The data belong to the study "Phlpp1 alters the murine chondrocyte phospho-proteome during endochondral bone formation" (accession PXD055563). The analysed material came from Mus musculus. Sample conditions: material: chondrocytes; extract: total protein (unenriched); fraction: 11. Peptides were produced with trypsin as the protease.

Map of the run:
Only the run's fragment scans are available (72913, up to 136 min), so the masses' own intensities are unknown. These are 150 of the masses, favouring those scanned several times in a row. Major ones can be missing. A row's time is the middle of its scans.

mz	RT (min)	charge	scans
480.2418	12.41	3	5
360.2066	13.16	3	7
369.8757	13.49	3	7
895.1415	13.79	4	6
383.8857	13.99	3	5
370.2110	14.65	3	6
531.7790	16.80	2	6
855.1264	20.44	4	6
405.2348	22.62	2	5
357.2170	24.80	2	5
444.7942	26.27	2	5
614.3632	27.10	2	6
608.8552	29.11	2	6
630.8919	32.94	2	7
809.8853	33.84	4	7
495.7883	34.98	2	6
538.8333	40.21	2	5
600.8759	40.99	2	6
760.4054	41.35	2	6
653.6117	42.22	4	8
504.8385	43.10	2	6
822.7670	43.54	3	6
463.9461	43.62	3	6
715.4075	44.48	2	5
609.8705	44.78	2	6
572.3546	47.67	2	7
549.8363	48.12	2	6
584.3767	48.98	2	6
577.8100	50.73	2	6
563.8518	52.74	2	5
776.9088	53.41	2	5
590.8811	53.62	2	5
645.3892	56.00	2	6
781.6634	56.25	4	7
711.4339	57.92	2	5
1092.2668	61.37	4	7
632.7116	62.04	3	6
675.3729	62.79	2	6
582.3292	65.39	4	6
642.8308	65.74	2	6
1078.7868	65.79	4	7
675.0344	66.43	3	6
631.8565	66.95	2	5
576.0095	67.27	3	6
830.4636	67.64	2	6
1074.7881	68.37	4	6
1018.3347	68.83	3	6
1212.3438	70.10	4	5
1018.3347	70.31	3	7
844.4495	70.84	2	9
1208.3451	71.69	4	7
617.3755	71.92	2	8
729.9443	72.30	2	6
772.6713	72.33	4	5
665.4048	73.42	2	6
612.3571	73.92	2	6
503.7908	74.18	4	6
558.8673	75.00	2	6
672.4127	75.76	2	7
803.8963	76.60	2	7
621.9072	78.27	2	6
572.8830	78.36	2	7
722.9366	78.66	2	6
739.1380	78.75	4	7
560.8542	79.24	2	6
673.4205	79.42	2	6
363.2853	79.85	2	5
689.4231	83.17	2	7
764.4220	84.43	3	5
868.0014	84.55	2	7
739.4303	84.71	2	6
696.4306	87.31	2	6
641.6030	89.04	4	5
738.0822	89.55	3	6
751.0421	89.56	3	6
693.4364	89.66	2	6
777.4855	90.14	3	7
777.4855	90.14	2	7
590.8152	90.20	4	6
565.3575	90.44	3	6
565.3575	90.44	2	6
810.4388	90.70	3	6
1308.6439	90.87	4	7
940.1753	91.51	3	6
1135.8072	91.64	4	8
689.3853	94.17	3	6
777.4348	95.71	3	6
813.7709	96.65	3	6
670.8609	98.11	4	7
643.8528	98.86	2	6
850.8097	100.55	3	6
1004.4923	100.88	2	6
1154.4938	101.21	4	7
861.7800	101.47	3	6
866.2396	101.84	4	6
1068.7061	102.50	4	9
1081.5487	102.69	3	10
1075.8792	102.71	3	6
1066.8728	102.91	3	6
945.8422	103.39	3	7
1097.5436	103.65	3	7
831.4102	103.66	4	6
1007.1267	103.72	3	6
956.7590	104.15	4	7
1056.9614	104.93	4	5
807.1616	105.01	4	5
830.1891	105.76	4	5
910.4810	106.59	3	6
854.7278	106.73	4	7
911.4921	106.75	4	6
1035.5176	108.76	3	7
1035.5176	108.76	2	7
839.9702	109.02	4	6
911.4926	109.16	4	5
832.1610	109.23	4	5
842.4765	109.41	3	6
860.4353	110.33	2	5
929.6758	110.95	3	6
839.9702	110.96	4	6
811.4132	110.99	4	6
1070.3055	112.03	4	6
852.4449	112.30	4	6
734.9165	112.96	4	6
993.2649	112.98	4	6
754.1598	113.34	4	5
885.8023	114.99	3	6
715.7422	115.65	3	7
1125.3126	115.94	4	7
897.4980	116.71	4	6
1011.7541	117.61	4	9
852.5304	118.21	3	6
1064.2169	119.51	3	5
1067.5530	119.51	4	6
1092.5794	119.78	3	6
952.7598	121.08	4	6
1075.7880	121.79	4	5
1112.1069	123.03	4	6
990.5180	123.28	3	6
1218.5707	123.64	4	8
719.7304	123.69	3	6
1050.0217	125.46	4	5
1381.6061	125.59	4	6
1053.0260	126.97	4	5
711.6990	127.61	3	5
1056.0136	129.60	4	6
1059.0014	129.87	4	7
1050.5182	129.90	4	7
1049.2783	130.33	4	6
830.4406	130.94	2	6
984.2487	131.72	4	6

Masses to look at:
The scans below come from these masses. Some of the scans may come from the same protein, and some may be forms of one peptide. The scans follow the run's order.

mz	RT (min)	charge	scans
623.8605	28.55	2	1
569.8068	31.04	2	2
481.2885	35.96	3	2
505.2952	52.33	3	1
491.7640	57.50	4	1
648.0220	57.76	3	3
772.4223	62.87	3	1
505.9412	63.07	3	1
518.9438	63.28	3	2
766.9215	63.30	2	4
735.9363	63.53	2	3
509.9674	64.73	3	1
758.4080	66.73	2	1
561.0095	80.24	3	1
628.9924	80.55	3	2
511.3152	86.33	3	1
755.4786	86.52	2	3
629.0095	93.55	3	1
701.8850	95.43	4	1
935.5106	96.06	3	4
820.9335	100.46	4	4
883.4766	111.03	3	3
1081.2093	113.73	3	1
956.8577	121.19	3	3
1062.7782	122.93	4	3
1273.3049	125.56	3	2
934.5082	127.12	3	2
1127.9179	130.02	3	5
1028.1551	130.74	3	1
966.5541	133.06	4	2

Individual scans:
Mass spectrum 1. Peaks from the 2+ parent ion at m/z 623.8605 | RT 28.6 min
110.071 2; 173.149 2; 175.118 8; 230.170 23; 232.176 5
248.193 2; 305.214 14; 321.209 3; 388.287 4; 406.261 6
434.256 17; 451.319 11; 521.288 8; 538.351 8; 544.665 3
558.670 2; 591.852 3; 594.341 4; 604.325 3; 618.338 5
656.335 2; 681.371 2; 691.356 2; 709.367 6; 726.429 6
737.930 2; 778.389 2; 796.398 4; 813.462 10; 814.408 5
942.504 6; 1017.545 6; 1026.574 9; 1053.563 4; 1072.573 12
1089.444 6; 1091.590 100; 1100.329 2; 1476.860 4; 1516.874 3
Peak labels: no ion series assigned
Best match: unknown

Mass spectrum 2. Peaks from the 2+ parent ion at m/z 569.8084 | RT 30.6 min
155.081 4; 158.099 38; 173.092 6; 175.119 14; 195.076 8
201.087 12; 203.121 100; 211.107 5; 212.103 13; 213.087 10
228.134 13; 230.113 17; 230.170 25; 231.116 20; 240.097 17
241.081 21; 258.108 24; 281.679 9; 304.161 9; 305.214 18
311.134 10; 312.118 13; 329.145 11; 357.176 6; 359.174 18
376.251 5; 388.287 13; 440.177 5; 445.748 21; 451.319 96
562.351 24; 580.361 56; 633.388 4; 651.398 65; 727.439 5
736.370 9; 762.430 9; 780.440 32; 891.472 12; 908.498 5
Peak labels: 451.32: y1+ +K[TMTpro] | 580.36: y2+ +E | 651.40: y3+ +A | 780.44: y4+ +E | 908.50: y5+ +Q | 231.12: b2+ +MV | 359.17: b3+ +Q | 562.35: y2-H2O+ | 633.39: y3-H2O+ | 762.43: y4-H2O+ | 891.47: y5-NH3+ | 445.75: y5-H2O++ | 203.12: a2+ | 173.09: internal EA-CO | 201.09: internal EA | 228.13: internal VQ | 230.11: internal QE-CO | 240.10: internal QE-H2O | 258.11: internal QE | 311.13: internal QEA-H2O | 329.15: internal QEA | 357.18: internal VQE | 305.21: tag ion
Best match: MVQEAEK[TMTpro]
Confidence: 0.99
Alternative assignments: none
Source protein: Heat shock cognate 71 kDa protein (Hspa8, P63017)

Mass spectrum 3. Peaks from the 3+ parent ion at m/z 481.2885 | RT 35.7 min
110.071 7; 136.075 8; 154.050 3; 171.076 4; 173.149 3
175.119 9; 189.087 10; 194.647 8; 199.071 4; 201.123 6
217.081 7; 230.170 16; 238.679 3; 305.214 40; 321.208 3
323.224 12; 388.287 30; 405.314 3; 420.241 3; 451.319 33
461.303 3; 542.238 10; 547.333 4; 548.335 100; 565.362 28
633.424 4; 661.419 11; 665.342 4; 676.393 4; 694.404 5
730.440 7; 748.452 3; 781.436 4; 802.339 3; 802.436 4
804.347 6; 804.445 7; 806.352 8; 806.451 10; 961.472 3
Peak labels: 451.32: y1+ +K[TMTpro] | 565.36: y2+ +N | 694.40: y3+ +E | 781.44: y4+ +S | 548.34: b2+ +K[TMTpro]D | 661.42: b3+ +I | 748.45: b4+ +S | 676.39: y3-H2O+ | 730.44: b4-H2O+ | 405.31: a1+ | 633.42: a3+ | 189.09: internal SE-CO | 199.07: internal SE-H2O | 201.12: internal IS | 217.08: internal SE | 305.21: tag ion
Best match: K[TMTpro]DISENK[TMTpro]
Confidence: 0.80
Alternative assignments: [TMTpro]-KDISENK[TMTpro] 0.05
Source protein: Heat shock cognate 71 kDa protein (Hspa8, P63017)

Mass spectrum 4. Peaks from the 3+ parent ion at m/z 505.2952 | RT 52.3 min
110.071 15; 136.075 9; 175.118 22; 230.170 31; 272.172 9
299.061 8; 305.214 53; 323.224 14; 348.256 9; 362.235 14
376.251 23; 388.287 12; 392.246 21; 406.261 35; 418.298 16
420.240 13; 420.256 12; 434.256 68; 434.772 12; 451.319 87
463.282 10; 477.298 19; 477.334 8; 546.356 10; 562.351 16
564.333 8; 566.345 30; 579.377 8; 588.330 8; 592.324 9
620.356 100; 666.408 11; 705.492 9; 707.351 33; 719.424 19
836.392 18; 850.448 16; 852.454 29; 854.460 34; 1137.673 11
Peak labels: 451.32: y1+ +K[TMTpro] | 579.38: y2+ +Q | 666.41: y3+ +S | 406.26: b1+ +[TMTpro]-T | 620.36: b3+ +VD | 719.42: b4+ +V | 562.35: y2-NH3+ | 477.33: a2+ | 305.21: tag ion
Best match: [TMTpro]-TVDVESQK[TMTpro]
Confidence: 0.95
Alternative assignments: none
Source protein: Integrator complex assembly factor WDR73 (Wdr73, Q9CWR1)

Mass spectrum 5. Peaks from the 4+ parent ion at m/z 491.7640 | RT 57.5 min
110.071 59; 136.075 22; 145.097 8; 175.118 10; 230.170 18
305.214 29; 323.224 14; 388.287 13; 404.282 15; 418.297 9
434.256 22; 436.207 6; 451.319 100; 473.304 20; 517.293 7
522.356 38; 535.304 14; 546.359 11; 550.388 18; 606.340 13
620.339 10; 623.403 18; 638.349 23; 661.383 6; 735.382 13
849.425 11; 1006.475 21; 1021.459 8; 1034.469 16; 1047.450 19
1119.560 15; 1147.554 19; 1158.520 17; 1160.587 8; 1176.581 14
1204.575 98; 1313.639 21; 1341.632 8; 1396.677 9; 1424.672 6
Peak labels: no ion series assigned
Best match: unknown

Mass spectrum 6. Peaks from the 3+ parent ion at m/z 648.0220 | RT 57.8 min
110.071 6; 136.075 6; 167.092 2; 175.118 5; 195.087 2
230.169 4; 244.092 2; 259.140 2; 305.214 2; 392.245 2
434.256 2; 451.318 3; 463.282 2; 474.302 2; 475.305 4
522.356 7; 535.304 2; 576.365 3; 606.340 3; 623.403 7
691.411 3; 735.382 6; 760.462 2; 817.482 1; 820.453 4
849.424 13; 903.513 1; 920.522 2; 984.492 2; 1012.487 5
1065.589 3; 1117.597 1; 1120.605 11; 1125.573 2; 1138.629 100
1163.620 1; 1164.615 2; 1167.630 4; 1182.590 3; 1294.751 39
Peak labels: 451.32: y1+ +K[TMTpro] | 522.36: y2+ +A | 623.40: y3+ +T | 760.46: y4+ +H | 817.48: y5+ +G | 434.26: b1+ +[TMTpro]-E | 535.30: b2+ +T | 606.34: b3+ +A | 735.38: b4+ +E | 849.42: b5+ +N | 1012.49: b6+ +Y | 1125.57: b7+ +L | 1182.59: b8+ +G | 984.49: a6+ | 110.07: imm. H | 136.08: imm. Y | 305.21: tag ion
Best match: [TMTpro]-ETAENYLGHTAK[TMTpro]
Confidence: 0.99
Alternative assignments: none
Source protein: Stress-70 protein, mitochondrial (Hspa9, P38647)

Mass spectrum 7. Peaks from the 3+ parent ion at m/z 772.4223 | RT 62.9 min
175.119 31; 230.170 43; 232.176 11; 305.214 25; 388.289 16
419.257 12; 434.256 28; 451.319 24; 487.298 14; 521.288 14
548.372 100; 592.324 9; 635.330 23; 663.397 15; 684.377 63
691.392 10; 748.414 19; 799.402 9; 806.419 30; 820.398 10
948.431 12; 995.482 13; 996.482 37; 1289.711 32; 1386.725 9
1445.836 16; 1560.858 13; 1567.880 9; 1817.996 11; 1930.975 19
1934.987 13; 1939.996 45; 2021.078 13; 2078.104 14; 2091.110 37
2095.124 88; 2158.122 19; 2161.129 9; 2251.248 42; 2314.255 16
Peak labels: 175.12: y1+ +R | 487.30: y4+ +ALQ | 434.26: b1+ +[TMTpro]-E | 592.32: b3+ +TG | 691.39: b4+ +V | 806.42: b5+ +D | 1567.88: b9+ | 684.38: y6-CH4SO+ | 799.40: y7-CH4SO+ | 1445.84: y10-CH4SO+ | 1560.86: y11-CH4SO+ | 1818.00: y14-CH4SO+ | 663.40: a4+ | 305.21: tag ion
Best match: [TMTpro]-ETGVDLTK[TMTpro]DNM[Oxidation]ALQR
Confidence: 0.90
Alternative assignments: none
Source protein: Stress-70 protein, mitochondrial (Hspa9, P38647)

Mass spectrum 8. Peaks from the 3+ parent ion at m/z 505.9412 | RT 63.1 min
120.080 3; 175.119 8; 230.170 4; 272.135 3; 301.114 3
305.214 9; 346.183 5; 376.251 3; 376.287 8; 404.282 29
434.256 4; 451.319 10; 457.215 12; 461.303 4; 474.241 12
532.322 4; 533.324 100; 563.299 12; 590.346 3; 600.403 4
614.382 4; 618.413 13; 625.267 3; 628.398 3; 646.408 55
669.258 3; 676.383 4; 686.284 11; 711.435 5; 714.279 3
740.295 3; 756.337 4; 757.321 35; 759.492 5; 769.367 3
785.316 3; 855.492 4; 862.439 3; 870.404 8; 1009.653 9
Peak labels: 175.12: y1+ +R | 346.18: y3+ +GN | 474.24: y4+ +Q | 686.28: y6+ +N[Ammonia-loss]D | 757.32: y7+ +A | 870.40: y8+ +I | 404.28: b1+ +[TMTpro]-V | 533.32: b2+ +E | 646.41: b3+ +I | 759.49: b4+ +I | 272.14: y2-NH3+ | 457.22: y4-NH3+ | 669.26: y6-NH3+ | 740.30: y7-NH3+ | 628.40: b3-H2O+ | 376.29: a1+ | 618.41: a3+ | 301.11: internal DQG | 305.21: tag ion
Best match: [TMTpro]-VEIIAN[Ammonia-loss]DQGNR
Confidence: 0.70
Alternative assignments: none
Source protein: Heat shock cognate 71 kDa protein (Hspa8, P63017) (or a close relative), if the peptide is right

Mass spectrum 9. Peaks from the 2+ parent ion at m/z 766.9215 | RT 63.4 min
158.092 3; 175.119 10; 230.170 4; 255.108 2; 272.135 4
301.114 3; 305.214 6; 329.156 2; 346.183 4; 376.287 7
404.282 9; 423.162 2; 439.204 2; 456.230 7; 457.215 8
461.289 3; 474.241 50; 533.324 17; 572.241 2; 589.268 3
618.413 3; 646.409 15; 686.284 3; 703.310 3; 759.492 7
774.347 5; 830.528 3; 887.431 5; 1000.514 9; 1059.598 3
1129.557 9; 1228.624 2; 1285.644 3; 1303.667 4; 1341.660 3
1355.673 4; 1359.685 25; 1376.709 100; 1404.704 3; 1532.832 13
Peak labels: 175.12: y1+ +R | 346.18: y3+ +GN | 474.24: y4+ +Q | 589.27: y5+ +D | 703.31: y6+ +N | 774.35: y7+ +A | 887.43: y8+ +I | 1000.51: y9+ +I | 1129.56: y10+ +E | 404.28: b1+ +[TMTpro]-V | 533.32: b2+ +E | 646.41: b3+ +I | 759.49: b4+ +I | 830.53: b5+ +A | 1059.60: b7+ +ND | 158.09: y1-NH3+ | 272.14: y2-NH3+ | 329.16: y3-NH3+ | 456.23: y4-H2O+ | 457.22: y4-NH3+ | 572.24: y5-NH3+ | 686.28: y6-NH3+ | 376.29: a1+ | 618.41: a3+ | 1532.83: parent+ | 301.11: internal AND | 305.21: tag ion
Best match: [TMTpro]-VEIIANDQGNR
Confidence: 0.99
Alternative assignments: none
Source protein: Heat shock cognate 71 kDa protein (Hspa8, P63017) (or a close relative)

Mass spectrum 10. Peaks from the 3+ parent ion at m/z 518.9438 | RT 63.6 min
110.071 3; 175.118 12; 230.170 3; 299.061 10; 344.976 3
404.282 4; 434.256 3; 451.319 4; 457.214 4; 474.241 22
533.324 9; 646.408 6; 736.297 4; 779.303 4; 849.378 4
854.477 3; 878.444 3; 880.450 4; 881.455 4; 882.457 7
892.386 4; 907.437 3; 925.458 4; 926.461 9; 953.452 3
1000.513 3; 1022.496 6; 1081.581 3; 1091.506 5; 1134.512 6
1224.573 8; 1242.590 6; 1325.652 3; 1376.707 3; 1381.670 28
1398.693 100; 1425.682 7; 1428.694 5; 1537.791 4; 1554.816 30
Against scan 9, the neutral mass is about 21.98 Da heavier. Recurring here: scan 9's b1+, b2+, b3+, y1+ and y4+. Moved by the same mass: scan 9's b7+ to 1081.58, y9+ to 1022.50.
Peak labels: 175.12: y1+ +R | 474.24: y4+ +QGN | 1022.50: y9+ | 404.28: b1+ +[TMTpro]-V | 533.32: b2+ +E | 646.41: b3+ +I | 1081.58: b7+ | 457.21: y4-NH3+ | 779.30: y7-NH3+ | 892.39: y8-NH3+ | 1134.51: y10-NH3+ | 1554.82: parent+
Best match: [TMTpro]-VEIIANDQGNR plus a sodium ion in place of a proton (+21.982 Da), site not determined
Confidence: 0.90
Alternative assignments: none
Source protein: Heat shock cognate 71 kDa protein (Hspa8, P63017) (or a close relative)

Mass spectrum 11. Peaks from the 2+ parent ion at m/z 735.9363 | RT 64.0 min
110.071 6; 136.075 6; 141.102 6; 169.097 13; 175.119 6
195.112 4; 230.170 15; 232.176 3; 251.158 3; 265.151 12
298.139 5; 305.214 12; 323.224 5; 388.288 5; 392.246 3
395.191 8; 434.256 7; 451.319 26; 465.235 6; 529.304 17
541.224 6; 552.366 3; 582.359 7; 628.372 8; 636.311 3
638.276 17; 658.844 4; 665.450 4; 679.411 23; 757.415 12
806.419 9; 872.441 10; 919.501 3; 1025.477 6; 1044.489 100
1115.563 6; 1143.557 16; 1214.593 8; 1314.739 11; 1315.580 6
Peak labels: 451.32: y1+ +K[TMTpro] | 552.37: y2+ +T | 665.45: y3+ +L | 434.26: b1+ +[TMTpro]-E | 806.42: b5+ | 919.50: b6+ +L | 305.21: tag ion
Best match: [TMTpro]-ETGVDLTK[TMTpro]
Confidence: 0.90
Alternative assignments: none
Source protein: Stress-70 protein, mitochondrial (Hspa9, P38647)

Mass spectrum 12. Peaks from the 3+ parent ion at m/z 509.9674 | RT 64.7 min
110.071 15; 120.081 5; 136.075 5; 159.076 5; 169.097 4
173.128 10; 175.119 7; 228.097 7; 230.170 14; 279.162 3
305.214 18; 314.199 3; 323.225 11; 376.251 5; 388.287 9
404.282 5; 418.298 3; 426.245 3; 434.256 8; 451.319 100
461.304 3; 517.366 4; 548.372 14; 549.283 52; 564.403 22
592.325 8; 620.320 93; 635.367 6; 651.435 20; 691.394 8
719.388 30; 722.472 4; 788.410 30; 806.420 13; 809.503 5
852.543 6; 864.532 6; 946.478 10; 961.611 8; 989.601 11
Peak labels: 451.32: y1+ +K[TMTpro] | 564.40: y2+ +L | 651.44: y3+ +S | 722.47: y4+ +A | 809.50: y5+ +S | 434.26: b1+ +[TMTpro]-E | 549.28: b2+ +D | 620.32: b3+ +A | 719.39: b4+ +V | 806.42: b5+ +S | 788.41: b5-H2O+ | 946.48: b7-H2O+ | 592.33: a3+ | 691.39: a4+ | 159.08: internal SA | 305.21: tag ion
Best match: [TMTpro]-EDAVSASLK[TMTpro]
Confidence: 0.99
Alternative assignments: none
Source protein: Lumican (Lum, P51885)

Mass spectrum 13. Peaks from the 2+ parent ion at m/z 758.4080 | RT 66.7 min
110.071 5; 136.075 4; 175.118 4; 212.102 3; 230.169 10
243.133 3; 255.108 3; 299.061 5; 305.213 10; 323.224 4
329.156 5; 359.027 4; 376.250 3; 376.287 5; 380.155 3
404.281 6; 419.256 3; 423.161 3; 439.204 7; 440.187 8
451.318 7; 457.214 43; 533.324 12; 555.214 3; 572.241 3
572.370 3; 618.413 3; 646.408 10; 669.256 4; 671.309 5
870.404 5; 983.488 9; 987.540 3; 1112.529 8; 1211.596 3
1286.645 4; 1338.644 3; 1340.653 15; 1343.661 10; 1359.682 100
Relative to scan 9, this peptide measures about 17.03 Da lighter. Shared peaks include scan 9's b1+, b2+, b3+ and y1+. Shifted by that mass: scan 9's y3+ to 329.16, y4+ to 457.21, y5+ to 572.24, y8+ to 870.40, y9+ to 983.49.
Peak labels: 175.12: y1+ +R | 329.16: y3+ +GN[Ammonia-loss] | 457.21: y4+ +Q | 572.24: y5+ +D | 870.40: y8+ +IAN | 983.49: y9+ +I | 1112.53: y10+ +E | 404.28: b1+ +[TMTpro]-V | 533.32: b2+ +E | 646.41: b3+ +I | 255.11: y2-NH3+ | 439.20: y4-H2O+ | 440.19: y4-NH3+ | 555.21: y5-NH3+ | 669.26: y6-NH3+ | 376.29: a1+ | 618.41: a3+ | 305.21: tag ion
Best match: [TMTpro]-VEIIANDQGN[Ammonia-loss]R
Confidence: 0.70
Alternative assignments: none
Source protein: Heat shock cognate 71 kDa protein (Hspa8, P63017) (or a close relative), if the peptide is right

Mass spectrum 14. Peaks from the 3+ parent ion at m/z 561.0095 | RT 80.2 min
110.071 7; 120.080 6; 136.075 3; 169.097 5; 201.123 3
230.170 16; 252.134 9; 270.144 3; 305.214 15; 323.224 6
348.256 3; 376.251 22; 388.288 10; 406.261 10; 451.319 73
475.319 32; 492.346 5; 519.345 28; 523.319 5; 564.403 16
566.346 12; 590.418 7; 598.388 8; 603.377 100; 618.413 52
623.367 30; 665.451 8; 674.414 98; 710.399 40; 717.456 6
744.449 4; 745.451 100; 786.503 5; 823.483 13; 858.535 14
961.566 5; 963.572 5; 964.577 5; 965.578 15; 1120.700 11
Peak labels: 451.32: y1+ +K[TMTpro] | 566.35: y2+ +D | 623.37: y3+ +G | 710.40: y4+ +S | 823.48: y5+ +L | 376.25: b1+ +[TMTpro]-A | 475.32: b2+ +V | 603.38: b3+ +Q | 674.41: b4+ +A | 745.45: b5+ +A | 858.54: b6+ +I | 348.26: a1+ | 717.46: a5+ | 201.12: internal LS | 305.21: tag ion
Best match: [TMTpro]-AVQAAILSGDK[TMTpro]
Confidence: 0.99
Alternative assignments: none
Source protein: Heat shock cognate 71 kDa protein (Hspa8, P63017)

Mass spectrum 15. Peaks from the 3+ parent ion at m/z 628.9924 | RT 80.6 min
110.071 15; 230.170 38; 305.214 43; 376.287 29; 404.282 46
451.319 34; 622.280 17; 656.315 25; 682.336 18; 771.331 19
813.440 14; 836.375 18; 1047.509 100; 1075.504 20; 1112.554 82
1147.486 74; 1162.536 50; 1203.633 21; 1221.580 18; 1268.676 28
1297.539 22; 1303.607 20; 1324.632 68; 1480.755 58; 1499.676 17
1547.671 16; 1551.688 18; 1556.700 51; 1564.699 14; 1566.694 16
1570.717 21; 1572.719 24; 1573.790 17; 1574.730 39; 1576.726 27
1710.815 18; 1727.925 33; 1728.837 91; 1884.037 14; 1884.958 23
Peak labels: no ion series assigned
Best match: unidentified

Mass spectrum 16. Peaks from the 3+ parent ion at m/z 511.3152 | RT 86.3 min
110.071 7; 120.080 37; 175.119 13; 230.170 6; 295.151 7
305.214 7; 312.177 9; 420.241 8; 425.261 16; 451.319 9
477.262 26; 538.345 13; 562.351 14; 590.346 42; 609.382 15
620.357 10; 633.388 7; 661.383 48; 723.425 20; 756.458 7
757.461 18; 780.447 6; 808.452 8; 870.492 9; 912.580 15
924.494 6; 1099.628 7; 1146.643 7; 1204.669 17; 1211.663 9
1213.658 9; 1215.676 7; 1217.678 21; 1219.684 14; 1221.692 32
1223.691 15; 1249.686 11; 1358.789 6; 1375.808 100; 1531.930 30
Peak labels: no ion series assigned
Best match: not identified

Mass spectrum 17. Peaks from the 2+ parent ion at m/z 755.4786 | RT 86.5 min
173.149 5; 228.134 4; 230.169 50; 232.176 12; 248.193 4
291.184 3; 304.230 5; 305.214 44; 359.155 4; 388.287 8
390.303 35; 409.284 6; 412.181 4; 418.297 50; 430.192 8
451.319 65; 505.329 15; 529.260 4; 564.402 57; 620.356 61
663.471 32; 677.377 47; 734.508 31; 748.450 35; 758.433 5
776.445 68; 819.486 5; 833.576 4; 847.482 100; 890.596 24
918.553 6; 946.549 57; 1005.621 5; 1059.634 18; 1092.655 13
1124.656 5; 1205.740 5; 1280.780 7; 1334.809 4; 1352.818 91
Peak labels: 451.32: y1+ +K[TMTpro] | 564.40: y2+ +L | 663.47: y3+ +V | 734.51: y4+ +A | 833.58: y5+ +V | 890.60: y6+ +G | 1005.62: y7+ +D | 1092.66: y8+ +S | 418.30: b1+ +[TMTpro]-L | 505.33: b2+ +S | 620.36: b3+ +D | 677.38: b4+ +G | 776.45: b5+ +V | 847.48: b6+ +A | 946.55: b7+ +V | 1059.63: b8+ +L | 758.43: b5-H2O+ | 390.30: a1+ | 748.45: a5+ | 819.49: a6+ | 918.55: a7+ | 228.13: internal GVA | 359.16: internal SDGV | 305.21: tag ion
Best match: [TMTpro]-LSDGVAVLK[TMTpro]
Confidence: 0.99
Alternative assignments: none
Source protein: 60 kDa heat shock protein, mitochondrial (Hspd1, P63038)

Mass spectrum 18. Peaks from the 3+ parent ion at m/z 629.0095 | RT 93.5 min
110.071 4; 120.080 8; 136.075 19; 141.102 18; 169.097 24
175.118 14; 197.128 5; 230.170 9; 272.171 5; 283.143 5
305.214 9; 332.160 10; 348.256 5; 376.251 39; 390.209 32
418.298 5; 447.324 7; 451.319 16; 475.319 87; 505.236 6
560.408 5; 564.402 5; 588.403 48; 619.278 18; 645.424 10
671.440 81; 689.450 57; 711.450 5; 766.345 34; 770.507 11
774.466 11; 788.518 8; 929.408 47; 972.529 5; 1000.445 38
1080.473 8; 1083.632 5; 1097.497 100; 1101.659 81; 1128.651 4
Peak labels: 175.12: y1+ +R | 390.21: y3+ +SQ | 505.24: y4+ +D | 619.28: y5+ +N | 766.35: y6+ +F | 929.41: y7+ +Y | 1000.45: y8+ +A | 1097.50: y9+ +P | 376.25: b1+ +[TMTpro]-A | 475.32: b2+ +V | 588.40: b3+ +I | 689.45: b4+ +T | 788.52: b5+ +V | 1080.47: y9-NH3+ | 671.44: b4-H2O+ | 770.51: b5-H2O+ | 1101.66: b8-H2O+ | 348.26: a1+ | 447.32: a2+ | 560.41: a3+ | 141.10: internal PA-CO | 169.10: internal PA | 197.13: internal VP | 332.16: internal PAY | 120.08: imm. F | 136.08: imm. Y | 305.21: tag ion
Best match: [TMTpro]-AVITVPAYFNDSQR
Confidence: 0.99
Alternative assignments: none
Source protein: Stress-70 protein, mitochondrial (Hspa9, P38647) (or a close relative)

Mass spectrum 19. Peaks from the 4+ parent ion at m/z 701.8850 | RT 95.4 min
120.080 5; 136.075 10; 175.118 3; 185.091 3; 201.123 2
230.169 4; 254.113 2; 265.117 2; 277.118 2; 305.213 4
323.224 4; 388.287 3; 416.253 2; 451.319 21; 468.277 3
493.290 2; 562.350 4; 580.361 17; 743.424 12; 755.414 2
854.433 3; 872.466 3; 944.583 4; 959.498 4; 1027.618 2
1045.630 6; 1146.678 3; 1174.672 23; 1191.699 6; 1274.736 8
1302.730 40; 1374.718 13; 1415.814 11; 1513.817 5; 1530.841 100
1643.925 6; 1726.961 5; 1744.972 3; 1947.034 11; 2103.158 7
Peak labels: 451.32: y1+ +K[TMTpro] | 580.36: y2+ +E | 743.42: y3+ +Y | 872.47: y4+ +E | 959.50: y5+ +S | 416.25: b4++ | 944.58: b5+ +I | 1045.63: b6+ +T | 1174.67: b7+ +E | 1302.73: b8+ +Q | 1415.81: b9+ +L | 1530.84: b10+ +D | 1643.93: b11+ +I | 1744.97: b12+ +T | 562.35: y2-H2O+ | 1027.62: b6-H2O+ | 1513.82: b10-NH3+ | 1726.96: b12-H2O+ | 1146.68: a7+ | 1274.74: a8+ | 136.08: imm. Y | 305.21: tag ion
Best match: [TMTpro]-RIQEITEQLDITTSEYEK[TMTpro]
Confidence: 0.99
Alternative assignments: none
Source protein: 60 kDa heat shock protein, mitochondrial (Hspd1, P63038)

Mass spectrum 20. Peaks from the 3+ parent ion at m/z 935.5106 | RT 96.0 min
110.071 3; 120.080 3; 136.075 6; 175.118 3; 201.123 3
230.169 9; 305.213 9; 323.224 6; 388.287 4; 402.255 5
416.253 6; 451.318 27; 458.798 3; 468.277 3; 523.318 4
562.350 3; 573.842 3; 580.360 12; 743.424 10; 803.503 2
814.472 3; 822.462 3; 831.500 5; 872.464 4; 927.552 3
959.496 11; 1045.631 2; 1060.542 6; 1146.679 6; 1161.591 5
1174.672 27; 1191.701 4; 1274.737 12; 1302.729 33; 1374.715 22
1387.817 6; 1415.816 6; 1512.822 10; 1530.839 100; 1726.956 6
The same neutral mass as scan 19, in a different charge state. Shared peaks include that scan's b8+, b9+, b10+, y1+, y2+, y3+, y4+ and y5+.
Peak labels: 451.32: y1+ +K[TMTpro] | 580.36: y2+ +E | 743.42: y3+ +Y | 872.46: y4+ +E | 959.50: y5+ +S | 1060.54: y6+ +T | 1161.59: y7+ +T | 831.50: b4+ | 416.25: b4++ | 1045.63: b6+ +IT | 523.32: b6++ | 1174.67: b7+ +E | 1302.73: b8+ +Q | 1415.82: b9+ +L | 1530.84: b10+ +D | 822.46: b11++ +I | 562.35: y2-H2O+ | 814.47: b4-NH3+ | 927.55: b5-NH3+ | 1512.82: b10-H2O+ | 1726.96: b12-H2O+ | 803.50: a4+ | 1146.68: a7+ | 1274.74: a8+ | 1387.82: a9+ | 136.08: imm. Y | 305.21: tag ion
Best match: [TMTpro]-RIQEITEQLDITTSEYEK[TMTpro]
Confidence: 0.99
Alternative assignments: none
Source protein: 60 kDa heat shock protein, mitochondrial (Hspd1, P63038)

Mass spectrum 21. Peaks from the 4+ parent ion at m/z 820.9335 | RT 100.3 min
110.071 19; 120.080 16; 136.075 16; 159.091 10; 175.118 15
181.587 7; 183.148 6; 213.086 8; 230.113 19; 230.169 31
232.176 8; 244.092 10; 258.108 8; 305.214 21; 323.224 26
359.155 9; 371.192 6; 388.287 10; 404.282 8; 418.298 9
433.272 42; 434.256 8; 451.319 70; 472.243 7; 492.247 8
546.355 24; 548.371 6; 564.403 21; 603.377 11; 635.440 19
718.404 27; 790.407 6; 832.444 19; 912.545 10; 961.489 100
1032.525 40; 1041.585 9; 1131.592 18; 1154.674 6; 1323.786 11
Peak labels: 451.32: y1+ +K[TMTpro] | 564.40: y2+ +L | 635.44: y3+ +A | 912.55: y5+ +NY | 1041.59: y6+ +E | 1154.67: y7+ +L | 790.41: y11++ | 433.27: b1+ +[TMTpro]-Q | 546.36: b2+ +L | 603.38: b3+ +G | 718.40: b4+ +D | 832.44: b5+ +N | 961.49: b6+ +E | 1032.53: b7+ +A | 1131.59: b8+ +V | 230.11: internal TQ | 244.09: internal NE | 258.11: internal QE | 359.16: internal TQE | 371.19: internal QEI | 110.07: imm. H | 136.08: imm. Y | 305.21: tag ion
Best match: [TMTpro]-QLGDNEAVTQEIVGC[Carbamidomethyl]AHLENYALK[TMTpro]
Confidence: 0.99
Alternative assignments: none
Source protein: Vacuolar protein sorting-associated protein VTA1 homolog (Vta1, Q9CR26)

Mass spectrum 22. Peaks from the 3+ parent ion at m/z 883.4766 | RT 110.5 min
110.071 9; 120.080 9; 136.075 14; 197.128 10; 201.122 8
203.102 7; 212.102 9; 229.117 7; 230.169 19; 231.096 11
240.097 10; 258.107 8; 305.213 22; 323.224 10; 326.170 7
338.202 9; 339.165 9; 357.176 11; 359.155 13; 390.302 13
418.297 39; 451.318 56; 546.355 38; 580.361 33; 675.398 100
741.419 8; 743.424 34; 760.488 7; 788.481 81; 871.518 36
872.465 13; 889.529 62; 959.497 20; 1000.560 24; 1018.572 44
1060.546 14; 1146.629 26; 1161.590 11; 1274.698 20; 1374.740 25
Relative to scan 20, the neutral mass is about 156.10 Da lighter. Recurring here: scan 20's y1+, y2+, y3+, y4+, y5+, y6+ and y7+. Shifted by that mass: that scan's b4+ to 675.40 (b3+ here), b6+ to 889.53 (b5+ here), b7+ to 1018.57 (b6+ here), b8+ to 1146.63 (b7+ here), b10+ to 1374.74 (b9+ here).
Peak labels: 451.32: y1+ +K[TMTpro] | 580.36: y2+ +E | 743.42: y3+ +Y | 872.47: y4+ +E | 959.50: y5+ +S | 1060.55: y6+ +T | 1161.59: y7+ +T | 418.30: b1+ +[TMTpro]-I | 546.36: b2+ +Q | 675.40: b3+ +E | 788.48: b4+ +I | 889.53: b5+ +T | 1018.57: b6+ +E | 1146.63: b7+ +Q | 1374.74: b9+ +LD | 871.52: b5-H2O+ | 1000.56: b6-H2O+ | 390.30: a1+ | 760.49: a4+ | 201.12: internal LD-CO | 203.10: internal TT | 229.12: internal LD | 231.10: internal TE | 240.10: internal QE-H2O | 258.11: internal QE | 357.18: internal QLD | 359.16: internal TEQ | 136.08: imm. Y | 305.21: tag ion
Best match: [TMTpro]-IQEITEQLDITTSEYEK[TMTpro]
Confidence: 0.99
Alternative assignments: none
Source protein: 60 kDa heat shock protein, mitochondrial (Hspd1, P63038)

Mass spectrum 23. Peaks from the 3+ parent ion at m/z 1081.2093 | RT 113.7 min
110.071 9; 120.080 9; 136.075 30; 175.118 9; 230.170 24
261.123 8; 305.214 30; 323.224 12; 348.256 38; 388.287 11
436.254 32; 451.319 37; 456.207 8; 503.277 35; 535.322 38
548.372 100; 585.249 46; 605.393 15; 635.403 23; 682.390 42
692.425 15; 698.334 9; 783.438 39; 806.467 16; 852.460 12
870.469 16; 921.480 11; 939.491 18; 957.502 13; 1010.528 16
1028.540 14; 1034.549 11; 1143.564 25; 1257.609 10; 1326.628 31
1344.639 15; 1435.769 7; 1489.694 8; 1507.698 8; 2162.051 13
Peak labels: 451.32: y1+ +K[TMTpro] | 548.37: y2+ +P | 605.39: y3+ +G | 692.43: y4+ +S | 1028.54: y16++ | 456.21: b1+ +[TMTpro]-C[Trioxidation] | 585.25: b2+ +E | 698.33: b3+ +L | 1435.77: y11-CH4SO+ | 136.08: imm. Y | 305.21: tag ion
Best match: [TMTpro]-C[Trioxidation]ELSSSVQTDINLPYLTM[Oxidation]DASGPK[TMTpro]
Confidence: 0.35
Alternative assignments: none
Source protein: Stress-70 protein, mitochondrial (Hspa9, P38647), if the peptide is right

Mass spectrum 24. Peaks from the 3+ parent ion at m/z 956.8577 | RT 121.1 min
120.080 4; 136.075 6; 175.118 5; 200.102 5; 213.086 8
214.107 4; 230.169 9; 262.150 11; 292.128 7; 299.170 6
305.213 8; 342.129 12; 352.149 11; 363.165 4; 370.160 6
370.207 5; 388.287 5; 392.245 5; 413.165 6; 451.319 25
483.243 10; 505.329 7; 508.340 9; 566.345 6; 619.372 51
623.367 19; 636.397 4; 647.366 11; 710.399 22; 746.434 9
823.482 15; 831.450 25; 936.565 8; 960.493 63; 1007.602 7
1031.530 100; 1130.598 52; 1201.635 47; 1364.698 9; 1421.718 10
Compared with scan 14, the neutral mass is about 1187.54 Da heavier. Recurring here: scan 14's y1+, y2+, y3+, y4+ and y5+.
Peak labels: 451.32: y1+ +K[TMTpro] | 566.35: y2+ +D | 623.37: y3+ +G | 710.40: y4+ +S | 823.48: y5+ +L | 936.57: y6+ +I | 1007.60: y7+ +A | 392.25: b1+ +[TMTpro]-S | 505.33: b2+ +I | 619.37: b3+ +N | 831.45: b5+ +PD | 960.49: b6+ +E | 1031.53: b7+ +A | 1130.60: b8+ +V | 1201.64: b9+ +A | 1364.70: b10+ +Y | 1421.72: b11+ +G | 200.10: internal QA | 213.09: internal PD | 292.13: internal AYG | 299.17: internal AVQ | 342.13: internal PDE | 363.17: internal AYGA | 370.21: internal AAVQ | 413.17: internal PDEA | 136.08: imm. Y | 305.21: tag ion
Best match: [TMTpro]-SINPDEAVAYGAAVQAAILSGDK[TMTpro]
Confidence: 0.99
Alternative assignments: none
Source protein: Heat shock cognate 71 kDa protein (Hspa8, P63017)

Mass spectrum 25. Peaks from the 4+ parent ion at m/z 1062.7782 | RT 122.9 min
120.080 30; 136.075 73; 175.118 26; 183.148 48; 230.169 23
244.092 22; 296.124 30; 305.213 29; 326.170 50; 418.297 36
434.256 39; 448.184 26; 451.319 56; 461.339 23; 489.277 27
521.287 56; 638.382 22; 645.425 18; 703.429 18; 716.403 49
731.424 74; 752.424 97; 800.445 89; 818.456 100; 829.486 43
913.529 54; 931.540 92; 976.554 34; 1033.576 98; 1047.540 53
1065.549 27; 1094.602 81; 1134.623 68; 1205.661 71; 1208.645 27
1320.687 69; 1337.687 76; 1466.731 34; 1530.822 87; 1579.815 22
Peak labels: 175.12: y1+ +R | 489.28: y4+ +NSL | 716.40: y6+ +NI | 829.49: y7+ +I | 976.55: y8+ +F | 1033.58: y9+ +G | 1134.62: y10+ +T | 1205.66: y11+ +A | 1320.69: y12+ +D | 1530.82: y14+ +PI | 434.26: b1+ +[TMTpro]-E | 521.29: b2+ +S | 731.42: b4+ +PL | 818.46: b5+ +S | 931.54: b6+ +L | 1094.60: b7+ +Y | 1208.65: b8+ +N | 1337.69: b9+ +E | 1466.73: b10+ +E | 1579.82: b11+ +L | 800.45: b5-H2O+ | 913.53: b6-H2O+ | 703.43: a4+ | 244.09: internal NE | 326.17: internal PID | 448.18: internal VSM[Oxidation]N | 120.08: imm. F | 136.08: imm. Y | 305.21: tag ion
Best match: [TMTpro]-ESPLSLYNEELVSM[Oxidation]NVQGDYEPIDATGFININSLR
Confidence: 0.99
Alternative assignments: none
Source protein: Argininosuccinate synthase (Ass1, P16460)

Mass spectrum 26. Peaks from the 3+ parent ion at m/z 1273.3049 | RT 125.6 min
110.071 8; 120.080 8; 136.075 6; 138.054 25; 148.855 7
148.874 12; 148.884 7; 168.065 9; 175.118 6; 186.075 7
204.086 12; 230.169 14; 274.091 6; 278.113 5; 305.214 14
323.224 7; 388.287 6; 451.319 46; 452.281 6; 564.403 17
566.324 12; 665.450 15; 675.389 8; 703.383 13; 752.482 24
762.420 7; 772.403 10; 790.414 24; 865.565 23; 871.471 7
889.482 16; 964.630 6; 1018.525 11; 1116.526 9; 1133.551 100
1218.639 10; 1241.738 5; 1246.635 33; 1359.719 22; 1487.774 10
Peak labels: 451.32: y1+ +K[TMTpro] | 564.40: y2+ +L | 665.45: y3+ +T | 752.48: y4+ +S | 865.57: y5+ +L | 964.63: y6+ +V | 1241.74: y8+ +YN | 452.28: b1+ +[TMTpro]-F | 566.32: b2+ +N | 703.38: b3+ +H | 790.41: b4+ +S | 889.48: b5+ +V | 1018.53: b6+ +E | 1133.55: b7+ +D | 1246.64: b8+ +L | 1359.72: b9+ +L | 1487.77: b10+ +Q | 772.40: b4-H2O+ | 871.47: b5-H2O+ | 1116.53: b7-NH3+ | 675.39: a3+ | 762.42: a4+ | 1218.64: a8+ | 278.11: internal YN | 110.07: imm. H | 120.08: imm. F | 136.08: imm. Y | 305.21: tag ion
Best match: [TMTpro]-FNHSVEDLLQEGEEADDDDIYNVLSTLK[TMTpro] selected as M+1
Confidence: 0.99
Alternative assignments: none
Source protein: Cohesin subunit SA-1 (Stag1, Q9D3E6)

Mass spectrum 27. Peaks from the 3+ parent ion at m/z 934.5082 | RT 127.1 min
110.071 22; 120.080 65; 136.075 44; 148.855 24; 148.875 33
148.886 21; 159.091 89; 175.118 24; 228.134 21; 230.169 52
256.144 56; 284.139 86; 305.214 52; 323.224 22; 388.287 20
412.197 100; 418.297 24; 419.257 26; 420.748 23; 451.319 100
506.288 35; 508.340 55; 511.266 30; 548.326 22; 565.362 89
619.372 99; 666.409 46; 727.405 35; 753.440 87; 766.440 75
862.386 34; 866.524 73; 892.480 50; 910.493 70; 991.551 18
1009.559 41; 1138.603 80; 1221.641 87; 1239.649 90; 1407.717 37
Peak labels: 451.32: y1+ +K[TMTpro] | 508.34: y2+ +G | 565.36: y3+ +G | 666.41: y4+ +T | 753.44: y5+ +S | 866.52: y6+ +L | 419.26: b1+ +[TMTpro]-N | 506.29: b2+ +S | 619.37: b3+ +L | 766.44: b4+ +F | 910.49: b6+ +GS | 1009.56: b7+ +V | 1138.60: b8+ +E | 1239.65: b9+ +T | 892.48: b6-H2O+ | 991.55: b7-H2O+ | 1221.64: b9-H2O+ | 1407.72: b10-H2O+ | 228.13: internal QV | 256.14: internal WP-CO | 284.14: internal WP | 412.20: internal PWQ | 511.27: internal PWQV | 120.08: imm. F | 159.09: imm. W | 305.21: tag ion
Best match: [TMTpro]-NSLFGSVETWPWQVLSTGGK[TMTpro]
Confidence: 0.99
Alternative assignments: none
Source protein: Heme-binding protein 1 (Hebp1, Q9R257)

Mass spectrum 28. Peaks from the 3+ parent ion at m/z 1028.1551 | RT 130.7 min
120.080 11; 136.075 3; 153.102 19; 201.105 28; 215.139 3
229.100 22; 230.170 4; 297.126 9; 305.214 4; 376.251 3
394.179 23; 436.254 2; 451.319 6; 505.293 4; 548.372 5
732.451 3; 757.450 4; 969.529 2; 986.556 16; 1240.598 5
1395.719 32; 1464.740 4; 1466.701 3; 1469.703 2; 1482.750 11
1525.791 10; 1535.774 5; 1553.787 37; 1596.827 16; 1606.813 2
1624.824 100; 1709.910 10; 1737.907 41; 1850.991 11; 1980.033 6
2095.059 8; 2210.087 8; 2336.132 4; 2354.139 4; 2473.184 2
Peak labels: 297.13: y2+ +MF | 394.18: y3+ +P | 376.25: b1+ +[TMTpro]-A | 505.29: b2+ +E | 986.56: b6+ | 1395.72: b9+ +FFD | 1482.75: b10+ +S | 1553.79: b11+ +A | 1624.82: b12+ +A | 1737.91: b13+ +I | 1850.99: b14+ +I | 1980.03: b15+ +E | 2095.06: b16+ +D | 2210.09: b17+ +D | 2354.14: b19+ +SG | 757.45: b4-NH3+ | 969.53: b6-NH3+ | 1464.74: b10-H2O+ | 1535.77: b11-H2O+ | 1606.81: b12-H2O+ | 2336.13: b19-H2O+ | 1525.79: a11+ | 1596.83: a12+ | 1709.91: a13+ | 201.11: internal MP-CO | 229.10: internal MP | 120.08: imm. F | 305.21: tag ion
Best match: [TMTpro]-AELRPDFFDSAAIIEDDSGFGMPMF
Confidence: 0.99
Alternative assignments: none
Source protein: Cohesin subunit SA-1 (Stag1, Q9D3E6)

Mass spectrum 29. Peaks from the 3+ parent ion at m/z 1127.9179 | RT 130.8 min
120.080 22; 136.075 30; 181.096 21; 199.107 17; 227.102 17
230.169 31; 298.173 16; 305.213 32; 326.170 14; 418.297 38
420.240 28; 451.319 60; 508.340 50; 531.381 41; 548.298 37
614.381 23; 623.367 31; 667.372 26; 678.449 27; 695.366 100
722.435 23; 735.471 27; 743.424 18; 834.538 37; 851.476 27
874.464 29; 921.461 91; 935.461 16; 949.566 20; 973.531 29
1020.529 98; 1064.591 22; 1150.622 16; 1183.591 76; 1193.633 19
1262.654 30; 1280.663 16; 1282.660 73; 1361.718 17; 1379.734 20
Peak labels: 451.32: y1+ +K[TMTpro] | 614.38: y2+ +Y | 743.42: y3+ +E | 874.46: y4+ +M | 973.53: y5+ +V | 1361.72: y9+ | 418.30: b1+ +[TMTpro]-L | 531.38: b2+ +I | 678.45: b3+ +F | 735.47: b4+ +G | 834.54: b5+ +V | 949.57: b6+ +D | 1064.59: b7+ +D | 1193.63: b8+ +E | 1280.66: b9+ +S | 1379.73: b10+ +V | 1262.65: b9-H2O+ | 120.08: imm. F | 136.08: imm. Y | 305.21: tag ion
Best match: [TMTpro]-LIFGVDDESVQQVAQSMGTVVMEYK[TMTpro]
Confidence: 0.90
Alternative assignments: none
Source protein: Immunity-related GTPase family M protein 1 (Irgm1, Q60766)

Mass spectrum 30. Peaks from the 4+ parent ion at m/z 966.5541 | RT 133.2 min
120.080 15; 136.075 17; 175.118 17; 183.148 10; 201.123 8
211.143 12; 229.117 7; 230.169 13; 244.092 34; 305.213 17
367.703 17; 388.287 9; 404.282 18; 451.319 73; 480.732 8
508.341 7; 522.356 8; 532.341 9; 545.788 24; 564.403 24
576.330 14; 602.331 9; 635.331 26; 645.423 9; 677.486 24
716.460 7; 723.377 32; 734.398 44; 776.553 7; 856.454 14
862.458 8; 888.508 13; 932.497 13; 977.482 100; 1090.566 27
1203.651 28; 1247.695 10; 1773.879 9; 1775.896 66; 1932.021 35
Peak labels: 451.32: y1+ +K[TMTpro] | 564.40: y2+ +I | 677.49: y3+ +L | 776.55: y4+ +V | 635.33: b3+ +[TMTpro]-SEN | 734.40: b4+ +V | 862.46: b5+ +Q | 977.48: b6+ +D | 1090.57: b7+ +L | 1203.65: b8+ +L | 183.15: internal PL-CO | 201.12: internal VT | 211.14: internal PL | 229.12: internal DL | 244.09: internal EN | 305.21: tag ion
Best match: [TMTpro]-SENVQDLLLLDVTPLSLGIETAGGVM[Oxidation]TVLIK[TMTpro]
Confidence: 0.90
Alternative assignments: none
Source protein: Heat shock cognate 71 kDa protein (Hspa8, P63017)

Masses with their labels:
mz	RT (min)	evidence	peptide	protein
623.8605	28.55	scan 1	unknown	-
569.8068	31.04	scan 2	MVQEAEK[TMTpro]	Hspa8
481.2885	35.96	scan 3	K[TMTpro]DISENK[TMTpro] (site uncertain)	Hspa8
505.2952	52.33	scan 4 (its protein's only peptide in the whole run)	[TMTpro]-TVDVESQK[TMTpro]	Wdr73 (rests on one peptide)
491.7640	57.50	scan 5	unknown	-
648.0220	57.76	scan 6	[TMTpro]-ETAENYLGHTAK[TMTpro]	Hspa9
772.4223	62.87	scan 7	[TMTpro]-ETGVDLTK[TMTpro]DNM[Oxidation]ALQR	Hspa9
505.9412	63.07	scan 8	[TMTpro]-VEIIAN[Ammonia-loss]DQGNR (uncertain)	Hspa8 (or a close relative), if the peptide is right
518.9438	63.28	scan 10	[TMTpro]-VEIIANDQGNR with a sodium ion in place of a proton (+21.982 Da); the site is not settled	Hspa8 (or a close relative)
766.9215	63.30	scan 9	[TMTpro]-VEIIANDQGNR	Hspa8 (or a close relative)
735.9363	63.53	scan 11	[TMTpro]-ETGVDLTK[TMTpro]	Hspa9
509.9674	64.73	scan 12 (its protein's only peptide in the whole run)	[TMTpro]-EDAVSASLK[TMTpro]	Lum (rests on one peptide)
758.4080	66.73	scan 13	[TMTpro]-VEIIANDQGN[Ammonia-loss]R (uncertain)	Hspa8 (or a close relative), if the peptide is right
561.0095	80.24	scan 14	[TMTpro]-AVQAAILSGDK[TMTpro]	Hspa8
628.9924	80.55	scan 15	unknown	-
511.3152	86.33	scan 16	unknown	-
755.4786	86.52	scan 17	[TMTpro]-LSDGVAVLK[TMTpro]	Hspd1
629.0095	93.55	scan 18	[TMTpro]-AVITVPAYFNDSQR	Hspa9 (or a close relative)
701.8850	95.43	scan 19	[TMTpro]-RIQEITEQLDITTSEYEK[TMTpro]	Hspd1
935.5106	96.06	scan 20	[TMTpro]-RIQEITEQLDITTSEYEK[TMTpro]	Hspd1
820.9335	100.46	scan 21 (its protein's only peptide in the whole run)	[TMTpro]-QLGDNEAVTQEIVGC[Carbamidomethyl]AHLENYALK[TMTpro]	Vta1 (rests on one peptide)
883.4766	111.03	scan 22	[TMTpro]-IQEITEQLDITTSEYEK[TMTpro]	Hspd1
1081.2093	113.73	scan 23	[TMTpro]-C[Trioxidation]ELSSSVQTDINLPYLTM[Oxidation]DASGPK[TMTpro] (only a guess)	Hspa9, if the peptide is right
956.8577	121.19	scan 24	[TMTpro]-SINPDEAVAYGAAVQAAILSGDK[TMTpro]	Hspa8
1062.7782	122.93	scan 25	[TMTpro]-ESPLSLYNEELVSM[Oxidation]NVQGDYEPIDATGFININSLR	Ass1
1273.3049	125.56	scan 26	[TMTpro]-FNHSVEDLLQEGEEADDDDIYNVLSTLK[TMTpro] selected as M+1	Stag1
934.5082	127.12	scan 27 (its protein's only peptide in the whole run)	[TMTpro]-NSLFGSVETWPWQVLSTGGK[TMTpro]	Hebp1 (rests on one peptide)
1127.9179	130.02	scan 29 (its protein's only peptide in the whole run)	[TMTpro]-LIFGVDDESVQQVAQSMGTVVMEYK[TMTpro]	Irgm1 (rests on one peptide)
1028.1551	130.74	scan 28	[TMTpro]-AELRPDFFDSAAIIEDDSGFGMPMF	Stag1
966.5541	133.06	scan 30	[TMTpro]-SENVQDLLLLDVTPLSLGIETAGGVM[Oxidation]TVLIK[TMTpro]	Hspa8

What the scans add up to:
- Scans 2, 3, 9, 10, 14, 24 and 30: 6 peptides of Heat shock cognate 71 kDa protein (Hspa8, P63017). These scans cover residues 26-36, 251-257, 362-415 and 518-524 of its 646 residues. 1 of the peptides could also come from a close relative. Scans 8 and 13 may belong here too.
- Scans 6, 7, 11 and 18: 4 peptides of Stress-70 protein, mitochondrial (Hspa9, P38647). These scans cover residues 176-187, 189-202 and 293-307 of its 679 residues. 1 of the peptides could also come from a close relative. Scan 23 may belong here too.
- Scans 17, 19, 20 and 22: 3 peptides of 60 kDa heat shock protein, mitochondrial (Hspd1, P63038). These scans cover residues 370-387 and 397-405 of its 573 residues.
- Scans 26 and 28: 2 peptides of Cohesin subunit SA-1 (Stag1, Q9D3E6). These scans cover residues 669-696 and 1234-1258 of its 1258 residues.